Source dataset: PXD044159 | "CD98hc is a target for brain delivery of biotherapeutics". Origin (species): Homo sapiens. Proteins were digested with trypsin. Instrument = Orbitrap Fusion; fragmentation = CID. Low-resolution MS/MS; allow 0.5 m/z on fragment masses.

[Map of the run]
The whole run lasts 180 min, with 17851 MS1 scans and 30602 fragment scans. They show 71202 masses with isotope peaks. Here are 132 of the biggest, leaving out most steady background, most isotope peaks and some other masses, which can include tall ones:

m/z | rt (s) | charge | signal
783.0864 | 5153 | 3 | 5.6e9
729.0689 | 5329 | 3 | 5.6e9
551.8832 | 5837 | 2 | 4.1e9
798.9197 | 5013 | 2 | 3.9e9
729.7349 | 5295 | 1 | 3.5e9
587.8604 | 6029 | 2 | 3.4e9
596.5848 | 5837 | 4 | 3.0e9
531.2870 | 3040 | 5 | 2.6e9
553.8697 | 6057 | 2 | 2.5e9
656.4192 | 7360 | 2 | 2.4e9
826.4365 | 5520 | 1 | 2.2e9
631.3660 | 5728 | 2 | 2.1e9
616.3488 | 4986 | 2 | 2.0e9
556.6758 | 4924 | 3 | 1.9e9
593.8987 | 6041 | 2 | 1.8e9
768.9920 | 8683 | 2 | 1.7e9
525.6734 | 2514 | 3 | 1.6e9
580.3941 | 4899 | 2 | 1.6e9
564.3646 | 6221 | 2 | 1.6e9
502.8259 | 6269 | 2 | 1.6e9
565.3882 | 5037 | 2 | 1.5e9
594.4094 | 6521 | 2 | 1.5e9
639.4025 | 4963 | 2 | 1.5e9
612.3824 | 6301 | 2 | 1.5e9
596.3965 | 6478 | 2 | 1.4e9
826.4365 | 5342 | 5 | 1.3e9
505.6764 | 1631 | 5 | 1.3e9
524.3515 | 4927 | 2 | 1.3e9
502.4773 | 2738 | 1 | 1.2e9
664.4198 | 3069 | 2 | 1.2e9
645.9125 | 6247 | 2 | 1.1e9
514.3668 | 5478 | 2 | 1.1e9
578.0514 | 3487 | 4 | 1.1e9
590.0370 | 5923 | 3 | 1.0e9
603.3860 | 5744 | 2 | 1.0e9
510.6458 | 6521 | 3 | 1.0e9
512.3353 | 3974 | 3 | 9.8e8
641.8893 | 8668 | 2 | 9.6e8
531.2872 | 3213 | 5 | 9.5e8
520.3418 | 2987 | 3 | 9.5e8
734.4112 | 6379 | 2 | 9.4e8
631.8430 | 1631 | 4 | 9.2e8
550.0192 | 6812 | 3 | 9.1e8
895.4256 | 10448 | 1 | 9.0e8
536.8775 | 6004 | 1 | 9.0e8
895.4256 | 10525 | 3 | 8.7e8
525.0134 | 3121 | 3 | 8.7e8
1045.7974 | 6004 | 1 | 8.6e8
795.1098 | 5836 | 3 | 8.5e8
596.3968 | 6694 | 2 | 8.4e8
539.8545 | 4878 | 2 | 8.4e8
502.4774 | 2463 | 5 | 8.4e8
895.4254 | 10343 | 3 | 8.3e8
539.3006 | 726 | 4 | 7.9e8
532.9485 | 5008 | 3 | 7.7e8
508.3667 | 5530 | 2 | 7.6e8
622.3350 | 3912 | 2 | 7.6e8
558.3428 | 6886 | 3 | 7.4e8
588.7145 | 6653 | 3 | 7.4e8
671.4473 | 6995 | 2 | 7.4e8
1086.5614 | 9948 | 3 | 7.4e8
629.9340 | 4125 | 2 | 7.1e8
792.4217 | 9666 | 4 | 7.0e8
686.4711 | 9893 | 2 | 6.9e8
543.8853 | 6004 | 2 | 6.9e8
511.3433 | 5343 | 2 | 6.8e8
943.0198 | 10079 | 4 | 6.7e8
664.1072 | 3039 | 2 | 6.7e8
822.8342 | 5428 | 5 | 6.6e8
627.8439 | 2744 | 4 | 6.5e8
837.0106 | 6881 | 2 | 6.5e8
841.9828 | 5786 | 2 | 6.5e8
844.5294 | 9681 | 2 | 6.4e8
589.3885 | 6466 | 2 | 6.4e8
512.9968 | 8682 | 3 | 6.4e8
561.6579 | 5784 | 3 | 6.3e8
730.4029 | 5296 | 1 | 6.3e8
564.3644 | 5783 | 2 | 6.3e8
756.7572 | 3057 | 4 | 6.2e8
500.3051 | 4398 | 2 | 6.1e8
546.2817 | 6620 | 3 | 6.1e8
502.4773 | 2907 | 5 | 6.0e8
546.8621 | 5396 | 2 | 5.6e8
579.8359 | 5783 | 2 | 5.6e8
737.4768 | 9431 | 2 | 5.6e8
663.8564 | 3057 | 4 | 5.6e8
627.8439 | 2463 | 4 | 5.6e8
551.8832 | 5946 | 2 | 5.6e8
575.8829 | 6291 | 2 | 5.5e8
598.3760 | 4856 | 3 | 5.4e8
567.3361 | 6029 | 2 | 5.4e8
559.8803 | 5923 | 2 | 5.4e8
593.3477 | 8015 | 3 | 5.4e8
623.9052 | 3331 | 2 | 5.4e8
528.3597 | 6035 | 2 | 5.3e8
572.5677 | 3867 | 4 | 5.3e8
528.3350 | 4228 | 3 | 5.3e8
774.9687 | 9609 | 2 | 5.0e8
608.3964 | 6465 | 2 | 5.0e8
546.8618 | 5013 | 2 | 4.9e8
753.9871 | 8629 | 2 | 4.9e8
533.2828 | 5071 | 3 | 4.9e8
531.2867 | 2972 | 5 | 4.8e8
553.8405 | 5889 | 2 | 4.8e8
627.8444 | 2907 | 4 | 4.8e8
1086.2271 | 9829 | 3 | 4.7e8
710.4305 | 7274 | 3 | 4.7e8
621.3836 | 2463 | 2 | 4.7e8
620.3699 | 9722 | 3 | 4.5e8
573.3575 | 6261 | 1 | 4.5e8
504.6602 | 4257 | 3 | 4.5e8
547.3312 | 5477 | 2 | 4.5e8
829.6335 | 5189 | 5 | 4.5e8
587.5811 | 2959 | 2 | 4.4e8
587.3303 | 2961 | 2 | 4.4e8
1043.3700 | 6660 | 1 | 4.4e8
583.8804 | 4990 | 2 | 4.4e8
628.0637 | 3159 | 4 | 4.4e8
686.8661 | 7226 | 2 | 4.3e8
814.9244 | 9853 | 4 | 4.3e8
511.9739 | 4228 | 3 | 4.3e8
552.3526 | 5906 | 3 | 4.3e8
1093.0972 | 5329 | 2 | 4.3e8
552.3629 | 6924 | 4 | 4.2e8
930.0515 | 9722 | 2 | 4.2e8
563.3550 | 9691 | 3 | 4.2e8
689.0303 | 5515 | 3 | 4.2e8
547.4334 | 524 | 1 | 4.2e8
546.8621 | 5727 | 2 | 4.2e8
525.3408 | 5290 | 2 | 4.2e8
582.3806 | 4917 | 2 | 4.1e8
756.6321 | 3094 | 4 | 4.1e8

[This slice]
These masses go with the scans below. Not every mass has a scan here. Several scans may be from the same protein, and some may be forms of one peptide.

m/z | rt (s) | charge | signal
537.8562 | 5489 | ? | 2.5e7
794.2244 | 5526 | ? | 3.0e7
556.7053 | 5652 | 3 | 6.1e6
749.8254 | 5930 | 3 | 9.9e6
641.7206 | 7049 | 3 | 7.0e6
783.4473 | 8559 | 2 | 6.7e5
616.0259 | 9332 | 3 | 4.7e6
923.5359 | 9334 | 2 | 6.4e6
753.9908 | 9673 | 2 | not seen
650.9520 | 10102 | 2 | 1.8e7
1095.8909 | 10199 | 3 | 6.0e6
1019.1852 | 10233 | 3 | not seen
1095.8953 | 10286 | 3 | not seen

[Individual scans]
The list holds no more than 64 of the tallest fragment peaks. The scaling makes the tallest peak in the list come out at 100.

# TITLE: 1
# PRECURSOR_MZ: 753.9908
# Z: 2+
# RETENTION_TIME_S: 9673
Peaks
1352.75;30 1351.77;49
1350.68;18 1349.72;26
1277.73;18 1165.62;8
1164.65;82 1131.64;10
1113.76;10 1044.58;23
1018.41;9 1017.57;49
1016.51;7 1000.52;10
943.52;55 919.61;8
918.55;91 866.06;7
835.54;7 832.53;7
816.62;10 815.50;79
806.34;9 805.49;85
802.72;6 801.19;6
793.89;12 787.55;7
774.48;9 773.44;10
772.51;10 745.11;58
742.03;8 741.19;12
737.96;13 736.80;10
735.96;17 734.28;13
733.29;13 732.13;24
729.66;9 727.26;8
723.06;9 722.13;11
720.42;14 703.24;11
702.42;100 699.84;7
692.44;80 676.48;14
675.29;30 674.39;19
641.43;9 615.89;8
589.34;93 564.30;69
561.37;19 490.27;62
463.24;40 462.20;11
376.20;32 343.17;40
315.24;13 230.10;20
First choice: (tmt)-LFVLLQTSK(tmt)
Estimated probability: 0.99
Protein: Ubiquitin carboxyl-terminal hydrolase 47 (USP47, Q96K76)
Peak annotations: 376.20 = y1 +K(tmt); 463.24 = y2 +S; 564.30 = y3 +T; 692.44 = y4 +Q; 805.49 = y5 +L; 918.55 = y6 +L; 1017.57 = y7 +V; 1164.65 = y8 +F; 343.17 = b1 +(tmt)-L; 490.27 = b2 +F; 589.34 = b3 +V; 702.42 = b4 +L; 815.50 = b5 +L; 943.52 = b6 +Q; 1044.58 = b7 +T; 1131.64 = b8 +S; 675.29 = y4-NH3; 1000.52 = y7-NH3; 315.24 = a1; 462.20 = a2; 561.37 = a3; 1016.51 = a7; 674.39 = y4-H2O or a4; 745.11 = parent-H2O++; 676.48 = y4-NH3 isotope; 703.24 = b4 isotope; 806.34 = y5 isotope; 816.62 = b5 isotope; 919.61 = y6 isotope; 1018.41 = y7 isotope; 1165.62 = y8 isotope

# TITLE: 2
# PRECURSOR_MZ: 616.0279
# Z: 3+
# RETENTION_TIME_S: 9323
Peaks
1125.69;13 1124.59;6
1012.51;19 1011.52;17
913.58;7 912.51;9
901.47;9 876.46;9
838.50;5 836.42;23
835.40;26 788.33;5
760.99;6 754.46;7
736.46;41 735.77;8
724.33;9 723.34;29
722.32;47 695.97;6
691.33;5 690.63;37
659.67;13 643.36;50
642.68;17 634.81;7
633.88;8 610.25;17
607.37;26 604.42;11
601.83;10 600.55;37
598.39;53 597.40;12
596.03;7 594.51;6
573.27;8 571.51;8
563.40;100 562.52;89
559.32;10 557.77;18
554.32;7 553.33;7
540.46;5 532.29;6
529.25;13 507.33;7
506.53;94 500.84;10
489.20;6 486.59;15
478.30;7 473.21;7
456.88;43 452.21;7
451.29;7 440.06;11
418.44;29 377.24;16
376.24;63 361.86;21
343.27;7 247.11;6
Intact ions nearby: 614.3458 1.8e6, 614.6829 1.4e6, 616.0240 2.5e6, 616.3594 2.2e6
First choice: (tmt)-LPLSSNAVLC(cam)WK(tmt)
Estimated probability: 0.99
Protein: Huntingtin-interacting protein 1 (HIP1, O00291)
Peak annotations: 376.24 = y1 +K(tmt); 722.32 = y3 +C(cam)W; 361.86 = y3++; 835.40 = y4 +L; 418.44 = y4++; 343.27 = b1 +(tmt)-L; 553.33 = b3 +PL; 912.51 = b7; 456.88 = b7++; 1011.52 = b8 +V; 506.53 = b8++; 1124.59 = b9 +L; 643.36 = b10++ +C(cam); 735.77 = b11++ +W; 633.88 = b10-H2O++; 562.52 = b9++ or y2; 610.25 = parent-H2O+++; 377.24 = y1 isotope; 723.34 = y3 isotope; 913.58 = b7 isotope

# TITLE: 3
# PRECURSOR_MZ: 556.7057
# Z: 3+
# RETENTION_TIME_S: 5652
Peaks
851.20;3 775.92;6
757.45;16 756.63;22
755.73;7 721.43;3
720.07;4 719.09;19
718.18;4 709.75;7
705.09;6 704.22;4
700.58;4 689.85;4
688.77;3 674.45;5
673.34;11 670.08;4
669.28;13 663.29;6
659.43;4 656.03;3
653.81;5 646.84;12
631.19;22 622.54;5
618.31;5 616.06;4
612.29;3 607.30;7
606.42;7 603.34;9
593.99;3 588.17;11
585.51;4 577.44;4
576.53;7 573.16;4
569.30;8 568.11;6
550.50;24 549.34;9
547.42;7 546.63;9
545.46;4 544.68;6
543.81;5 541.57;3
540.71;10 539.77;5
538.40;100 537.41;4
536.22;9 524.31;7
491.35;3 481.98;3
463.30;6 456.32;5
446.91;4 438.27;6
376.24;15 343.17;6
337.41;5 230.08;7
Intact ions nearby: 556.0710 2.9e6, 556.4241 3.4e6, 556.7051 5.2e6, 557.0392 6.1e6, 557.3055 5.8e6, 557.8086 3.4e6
First choice: (tmt)-LLLPGK(tmt)PDK(tmt)
Estimated probability: 0.98
Protein: Rho guanine nucleotide exchange factor 10-like protein (ARHGEF10L, Q9HCE6)
Peak annotations: 376.24 = y1 +K(tmt); 491.35 = y2 +D; 588.17 = y3 +P; 550.50 = y6++ +PGK(tmt); 343.17 = b1 +(tmt)-L; 456.32 = b2 +L; 569.30 = b3 +L; 540.71 = b6++ +PGK(tmt); 646.84 = b8++ +PD

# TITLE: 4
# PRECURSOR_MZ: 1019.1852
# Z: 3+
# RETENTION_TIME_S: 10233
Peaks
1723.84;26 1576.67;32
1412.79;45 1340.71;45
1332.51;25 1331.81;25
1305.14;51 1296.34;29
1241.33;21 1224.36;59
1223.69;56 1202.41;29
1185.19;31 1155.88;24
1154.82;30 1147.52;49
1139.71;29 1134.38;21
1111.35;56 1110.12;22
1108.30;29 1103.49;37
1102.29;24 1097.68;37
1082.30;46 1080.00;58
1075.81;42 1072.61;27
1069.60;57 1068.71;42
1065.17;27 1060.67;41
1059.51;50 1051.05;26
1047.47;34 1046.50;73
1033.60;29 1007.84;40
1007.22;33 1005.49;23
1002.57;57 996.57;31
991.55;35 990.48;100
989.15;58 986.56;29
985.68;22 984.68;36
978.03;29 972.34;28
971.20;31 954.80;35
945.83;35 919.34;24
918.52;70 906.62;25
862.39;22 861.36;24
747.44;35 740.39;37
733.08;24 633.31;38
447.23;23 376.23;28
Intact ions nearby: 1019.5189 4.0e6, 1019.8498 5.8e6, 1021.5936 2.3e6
First choice: SGPFGQLFRPDNFIFGQTGAGNNWAK(tmt)
Estimated probability: 0.99
Protein: Tubulin beta-6 chain (TUBB6, Q9BUF5)
Peak annotations: 376.23 = y1 +K(tmt); 447.23 = y2 +A; 633.31 = y3 +W; 747.44 = y4 +N; 861.36 = y5 +N; 918.52 = y6 +G; 1046.50 = y8 +GA; 1147.52 = y9 +T; 1332.51 = y11 +GQ; 740.39 = y12++ +F; 1033.60 = y17++; 1111.35 = y18++ +R; 1185.19 = y19++ +F; 971.20 = y24+++; 990.48 = b9; 1202.41 = b11 +PD; 1576.67 = b14 +NFI; 1723.84 = b15 +F; 954.80 = b17++ +GQ; 1005.49 = b18++ +T; 1069.60 = b20++ +GA; 1154.82 = b22++ +GN; 1305.14 = b24++ +NW; 1340.71 = b25++ +A; 996.57 = b18-H2O++; 1331.81 = b25-H2O++; 919.34 = y6 isotope; 991.55 = b9 isotope; 1047.47 = y8 isotope

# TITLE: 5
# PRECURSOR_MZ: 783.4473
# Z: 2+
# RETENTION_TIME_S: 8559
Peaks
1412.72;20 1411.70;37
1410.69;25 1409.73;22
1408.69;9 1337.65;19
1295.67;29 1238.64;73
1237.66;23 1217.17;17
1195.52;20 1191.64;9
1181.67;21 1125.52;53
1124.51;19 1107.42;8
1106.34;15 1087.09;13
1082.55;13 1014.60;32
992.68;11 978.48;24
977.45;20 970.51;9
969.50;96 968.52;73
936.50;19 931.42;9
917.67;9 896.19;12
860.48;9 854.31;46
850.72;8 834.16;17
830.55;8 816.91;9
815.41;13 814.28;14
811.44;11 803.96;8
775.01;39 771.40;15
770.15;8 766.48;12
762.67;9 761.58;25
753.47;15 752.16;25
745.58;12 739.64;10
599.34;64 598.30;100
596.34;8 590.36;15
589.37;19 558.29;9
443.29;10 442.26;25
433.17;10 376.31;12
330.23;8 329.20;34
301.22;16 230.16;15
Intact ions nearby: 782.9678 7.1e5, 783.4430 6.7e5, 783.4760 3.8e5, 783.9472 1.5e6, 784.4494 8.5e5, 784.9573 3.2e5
First choice: (tmt)-VLFYTDLVNPR
Estimated probability: 0.98
Protein: Nidogen-2 (NID2, Q14112)
Peak annotations: 598.30 = y5; 814.28 = y7 +TD; 977.45 = y8 +Y; 1124.51 = y9 +F; 1237.66 = y10 +L; 329.20 = b1 +(tmt)-V; 442.26 = b2 +L; 589.37 = b3 +F; 968.52 = b6 +YTD; 301.22 = a1

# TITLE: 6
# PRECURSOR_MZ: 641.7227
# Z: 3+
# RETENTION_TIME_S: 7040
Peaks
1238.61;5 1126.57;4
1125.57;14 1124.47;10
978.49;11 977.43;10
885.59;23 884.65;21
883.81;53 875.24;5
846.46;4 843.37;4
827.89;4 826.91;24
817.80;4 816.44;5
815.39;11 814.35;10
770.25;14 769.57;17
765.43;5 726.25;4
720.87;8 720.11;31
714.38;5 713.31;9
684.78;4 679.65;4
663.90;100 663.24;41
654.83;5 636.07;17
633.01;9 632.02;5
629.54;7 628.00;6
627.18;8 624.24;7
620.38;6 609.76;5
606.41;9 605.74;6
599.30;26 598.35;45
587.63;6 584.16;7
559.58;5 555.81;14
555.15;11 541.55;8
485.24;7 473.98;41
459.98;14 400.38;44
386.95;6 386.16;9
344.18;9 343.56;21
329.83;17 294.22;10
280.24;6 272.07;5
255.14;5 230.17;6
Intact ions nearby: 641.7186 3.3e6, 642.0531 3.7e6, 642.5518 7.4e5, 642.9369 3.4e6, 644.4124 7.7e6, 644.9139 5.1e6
Against scan 5, this peptide measures about 357.27 Da heavier. Recurring here: that scan's y5, y7, y8 and y9.
First choice: (tmt)-K(tmt)VLFYTDLVNPR
Estimated probability: 0.99
Protein: Nidogen-2 (NID2, Q14112)
Peak annotations: 272.07 = y2 +PR; 386.16 = y3 +N; 485.24 = y4 +V; 598.35 = y5 +L; 713.31 = y6 +D; 814.35 = y7 +T; 977.43 = y8 +Y; 1124.47 = y9 +F; 294.22 = b1++ +(tmt)-K(tmt); 343.56 = b2++ +V; 400.38 = b3++ +L; 473.98 = b4++ +F; 555.81 = b5++ +Y; 605.74 = b6++ +T; 663.90 = b7++ +D; 720.11 = b8++ +L; 769.57 = b9++ +V; 826.91 = b10++ +N; 875.24 = b11++ +P; 255.14 = y2-NH3; 636.07 = parent-H2O+++; 714.38 = y6 isotope

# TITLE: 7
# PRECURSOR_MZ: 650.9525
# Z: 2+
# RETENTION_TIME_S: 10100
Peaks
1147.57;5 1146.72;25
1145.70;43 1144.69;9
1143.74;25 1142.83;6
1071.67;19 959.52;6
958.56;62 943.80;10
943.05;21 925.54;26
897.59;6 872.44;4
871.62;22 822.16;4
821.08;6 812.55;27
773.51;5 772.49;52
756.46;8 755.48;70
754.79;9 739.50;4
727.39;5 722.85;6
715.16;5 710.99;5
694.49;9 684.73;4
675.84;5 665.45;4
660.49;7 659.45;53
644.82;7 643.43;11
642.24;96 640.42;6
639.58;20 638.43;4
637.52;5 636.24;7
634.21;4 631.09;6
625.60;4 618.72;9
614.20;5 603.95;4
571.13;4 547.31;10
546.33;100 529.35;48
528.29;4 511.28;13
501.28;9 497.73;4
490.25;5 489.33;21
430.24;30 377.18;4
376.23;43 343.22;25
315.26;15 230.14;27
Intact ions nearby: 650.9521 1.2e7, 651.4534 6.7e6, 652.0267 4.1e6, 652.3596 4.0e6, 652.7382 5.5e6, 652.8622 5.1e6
First choice: (tmt)-LSVLLGLK(tmt)
Estimated probability: 0.99
Protein: ADP-ribosylation factor-like protein 6 (ARL6, Q9H0F7)
Peak annotations: 376.23 = y1 +K(tmt); 489.33 = y2 +L; 546.33 = y3 +G; 659.45 = y4 +L; 772.49 = y5 +L; 871.62 = y6 +V; 958.56 = y7 +S; 343.22 = b1 +(tmt)-L; 430.24 = b2 +S; 529.35 = b3 +V; 755.48 = b5 +LL; 812.55 = b6 +G; 925.54 = b7 +L; 528.29 = y3-H2O; 511.28 = b3-H2O; 315.26 = a1; 501.28 = a3; 897.59 = a7; 642.24 = parent-H2O++; 377.18 = y1 isotope; 490.25 = y2 isotope; 547.31 = y3 isotope; 660.49 = y4 isotope; 756.46 = b5 isotope; 773.51 = y5 isotope; 872.44 = y6 isotope; 959.52 = y7 isotope

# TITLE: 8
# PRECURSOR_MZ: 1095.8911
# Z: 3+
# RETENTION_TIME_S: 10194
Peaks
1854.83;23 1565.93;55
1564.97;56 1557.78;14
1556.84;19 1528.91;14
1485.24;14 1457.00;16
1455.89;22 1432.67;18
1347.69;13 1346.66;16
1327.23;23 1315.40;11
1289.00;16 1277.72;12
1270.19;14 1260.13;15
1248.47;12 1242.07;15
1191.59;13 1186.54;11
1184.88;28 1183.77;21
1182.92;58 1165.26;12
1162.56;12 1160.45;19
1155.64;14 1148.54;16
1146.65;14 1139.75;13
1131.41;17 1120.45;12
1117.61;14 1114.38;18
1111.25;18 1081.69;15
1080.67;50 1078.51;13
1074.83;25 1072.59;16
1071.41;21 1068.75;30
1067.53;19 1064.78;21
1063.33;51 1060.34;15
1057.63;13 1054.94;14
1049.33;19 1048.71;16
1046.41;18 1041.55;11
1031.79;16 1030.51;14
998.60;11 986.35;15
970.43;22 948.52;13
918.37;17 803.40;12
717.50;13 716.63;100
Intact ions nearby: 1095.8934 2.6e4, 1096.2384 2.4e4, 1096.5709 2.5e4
First choice: (tmt)-SGPFGQLFRPDN(deam)FIFGQTGAGNNWAK(tmt)
Estimated probability: 0.20
Next best: (tmt)-SGPFGQLFRPDNFIFGQ(deam)TGAGNNWAK(tmt) (prob. 0.10); other (prob. 0.70)
Protein: Tubulin beta-6 chain (TUBB6, Q9BUF5), if the peptide is right
Peak annotations, assuming the first: 918.37 = y6; 1046.41 = y8 +GA; 1854.83 = y15; 1242.07 = y20++; 1485.24 = y25++; 803.40 = b6; 1063.33 = b8 +LF; 716.63 = b11++ +RPD; 1120.45 = b18++; 1270.19 = b22++; 1327.23 = b23++ +N; 1455.89 = b25++ +WA; 1191.59 = a9

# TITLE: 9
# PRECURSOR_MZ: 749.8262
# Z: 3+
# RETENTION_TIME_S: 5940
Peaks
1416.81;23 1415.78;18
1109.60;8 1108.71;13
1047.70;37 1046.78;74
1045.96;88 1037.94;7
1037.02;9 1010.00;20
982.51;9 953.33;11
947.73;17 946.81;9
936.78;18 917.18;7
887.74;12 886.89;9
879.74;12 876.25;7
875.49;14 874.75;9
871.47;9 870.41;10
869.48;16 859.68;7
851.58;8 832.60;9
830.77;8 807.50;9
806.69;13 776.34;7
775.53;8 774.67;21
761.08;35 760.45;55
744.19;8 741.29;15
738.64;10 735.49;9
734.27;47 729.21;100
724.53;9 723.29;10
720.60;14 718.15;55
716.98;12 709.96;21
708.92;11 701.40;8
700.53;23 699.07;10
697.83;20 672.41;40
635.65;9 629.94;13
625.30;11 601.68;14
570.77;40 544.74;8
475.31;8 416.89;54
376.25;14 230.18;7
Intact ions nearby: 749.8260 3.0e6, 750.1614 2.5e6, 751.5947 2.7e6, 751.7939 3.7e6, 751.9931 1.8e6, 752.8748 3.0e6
First choice: (tmt)-LK(tmt)PYGALVDK(tmt)VK(tmt)
Estimated probability: 0.99
Protein: Collagen alpha-1(VI) chain (COL6A1, P12109)
Peak annotations: 376.25 = y1 +K(tmt); 475.31 = y2 +V; 832.60 = y3 +K(tmt); 416.89 = y3++; 947.73 = y4 +D; 774.67 = y10++; 953.33 = y11++ +K(tmt); 700.53 = b2 +(tmt)-LK(tmt); 544.74 = b6++; 601.68 = b7++ +L; 1415.78 = b9 +VD; 708.92 = b9++; 886.89 = b10++ +K(tmt); 936.78 = b11++ +V; 716.98 = y9-H2O++; 672.41 = a2; 744.19 = parent-H2O+++; 701.40 = b2 isotope

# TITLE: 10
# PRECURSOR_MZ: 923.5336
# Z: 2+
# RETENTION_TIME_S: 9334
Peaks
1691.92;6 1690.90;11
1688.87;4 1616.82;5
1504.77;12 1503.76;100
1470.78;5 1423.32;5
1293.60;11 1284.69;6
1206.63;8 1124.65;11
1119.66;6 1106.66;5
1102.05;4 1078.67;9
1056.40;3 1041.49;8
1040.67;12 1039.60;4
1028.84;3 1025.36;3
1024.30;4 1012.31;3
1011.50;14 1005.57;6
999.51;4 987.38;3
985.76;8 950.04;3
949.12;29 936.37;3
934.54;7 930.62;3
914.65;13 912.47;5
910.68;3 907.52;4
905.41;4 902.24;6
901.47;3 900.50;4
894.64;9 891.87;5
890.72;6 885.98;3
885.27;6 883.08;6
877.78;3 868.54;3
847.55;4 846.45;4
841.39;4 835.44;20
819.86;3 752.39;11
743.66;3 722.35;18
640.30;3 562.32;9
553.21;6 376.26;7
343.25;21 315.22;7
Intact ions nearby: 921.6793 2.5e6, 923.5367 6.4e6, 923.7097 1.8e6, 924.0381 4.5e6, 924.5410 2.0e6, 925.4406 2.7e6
The same neutral mass as scan 2, at another charge and at about the same time. The peaks in common include scan 2's b1, b7, b8, b9, y1, y3 and y4.
First choice: (tmt)-LPLSSNAVLC(cam)WK(tmt)
Estimated probability: 0.99
Protein: Huntingtin-interacting protein 1 (HIP1, O00291)
Peak annotations: 376.26 = y1 +K(tmt); 562.32 = y2 +W; 722.35 = y3 +C(cam); 835.44 = y4 +L; 934.54 = y5 +V; 1005.57 = y6 +A; 1119.66 = y7 +N; 1206.63 = y8 +S; 1293.60 = y9 +S; 1503.76 = y11 +PL; 752.39 = y11++; 343.25 = b1 +(tmt)-L; 640.30 = b4 +PLS; 841.39 = b6 +SN; 912.47 = b7 +A; 1011.50 = b8 +V; 1124.65 = b9 +L; 1284.69 = b10 +C(cam); 1470.78 = b11 +W; 894.64 = b7-H2O; 1106.66 = b9-H2O; 315.22 = a1; 914.65 = parent-H2O++; 1012.31 = b8 isotope; 1504.77 = y11 isotope

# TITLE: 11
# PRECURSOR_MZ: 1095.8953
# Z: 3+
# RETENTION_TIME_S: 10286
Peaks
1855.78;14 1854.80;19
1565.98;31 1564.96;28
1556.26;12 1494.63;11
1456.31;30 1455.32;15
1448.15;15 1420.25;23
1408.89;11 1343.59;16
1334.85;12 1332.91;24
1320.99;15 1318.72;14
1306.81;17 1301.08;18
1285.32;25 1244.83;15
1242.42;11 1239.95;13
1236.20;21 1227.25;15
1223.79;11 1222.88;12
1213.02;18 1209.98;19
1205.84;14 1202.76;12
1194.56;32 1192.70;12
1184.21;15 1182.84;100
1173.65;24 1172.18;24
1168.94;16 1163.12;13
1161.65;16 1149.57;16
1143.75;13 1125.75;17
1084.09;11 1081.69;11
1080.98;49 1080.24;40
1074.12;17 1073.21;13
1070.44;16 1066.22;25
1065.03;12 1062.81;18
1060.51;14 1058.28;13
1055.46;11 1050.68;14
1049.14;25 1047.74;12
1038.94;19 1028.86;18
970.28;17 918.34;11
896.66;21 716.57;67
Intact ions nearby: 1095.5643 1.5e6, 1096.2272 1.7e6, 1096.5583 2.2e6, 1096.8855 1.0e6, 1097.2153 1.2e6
First choice: (tmt)-SGPFGQLFRPDN(deam)FIFGQTGAGNNWAK(tmt)
Estimated probability: 0.20
Next best: (tmt)-SGPFGQLFRPDNFIFGQ(deam)TGAGNNWAK(tmt) (prob. 0.10); other (prob. 0.70)
Protein: Tubulin beta-6 chain (TUBB6, Q9BUF5), if the peptide is right
Peak annotations, assuming the first: 918.34 = y6; 1332.91 = y11; 1854.80 = y15; 1242.42 = y20++; 1334.85 = y22++ +GQ; 716.57 = b11++; 1070.44 = b17++; 1149.57 = b19++ +TG; 1213.02 = b21++ +AG; 1420.25 = b24++ +NNW; 1855.78 = y15 isotope

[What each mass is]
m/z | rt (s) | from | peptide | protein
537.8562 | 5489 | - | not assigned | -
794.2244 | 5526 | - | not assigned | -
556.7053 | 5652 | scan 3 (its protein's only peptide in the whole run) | (tmt)-LLLPGK(tmt)PDK(tmt) | ARHGEF10L (rests on one peptide)
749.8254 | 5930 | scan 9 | (tmt)-LK(tmt)PYGALVDK(tmt)VK(tmt) | COL6A1
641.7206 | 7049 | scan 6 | (tmt)-K(tmt)VLFYTDLVNPR | NID2
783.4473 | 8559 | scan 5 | (tmt)-VLFYTDLVNPR | NID2
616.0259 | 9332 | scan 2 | (tmt)-LPLSSNAVLC(cam)WK(tmt) | HIP1
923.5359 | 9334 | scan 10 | (tmt)-LPLSSNAVLC(cam)WK(tmt) | HIP1
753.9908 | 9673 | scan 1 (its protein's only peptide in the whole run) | (tmt)-LFVLLQTSK(tmt) | USP47 (rests on one peptide)
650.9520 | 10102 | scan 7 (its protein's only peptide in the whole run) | (tmt)-LSVLLGLK(tmt) | ARL6 (rests on one peptide)
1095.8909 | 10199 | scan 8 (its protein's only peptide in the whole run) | (tmt)-SGPFGQLFRPDN(deam)FIFGQTGAGNNWAK(tmt) (only a guess) | TUBB6, if the peptide is right (rests on one peptide)
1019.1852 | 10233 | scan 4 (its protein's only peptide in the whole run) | SGPFGQLFRPDNFIFGQTGAGNNWAK(tmt) | TUBB6 (rests on one peptide)
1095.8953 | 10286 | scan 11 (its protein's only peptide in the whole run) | (tmt)-SGPFGQLFRPDN(deam)FIFGQTGAGNNWAK(tmt) (only a guess) | TUBB6, if the peptide is right (rests on one peptide)

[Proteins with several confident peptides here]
- Scans 5 and 6: 2 peptides of Nidogen-2 (NID2, Q14112). These scans cover residues 1221-1232 of its 1375 residues.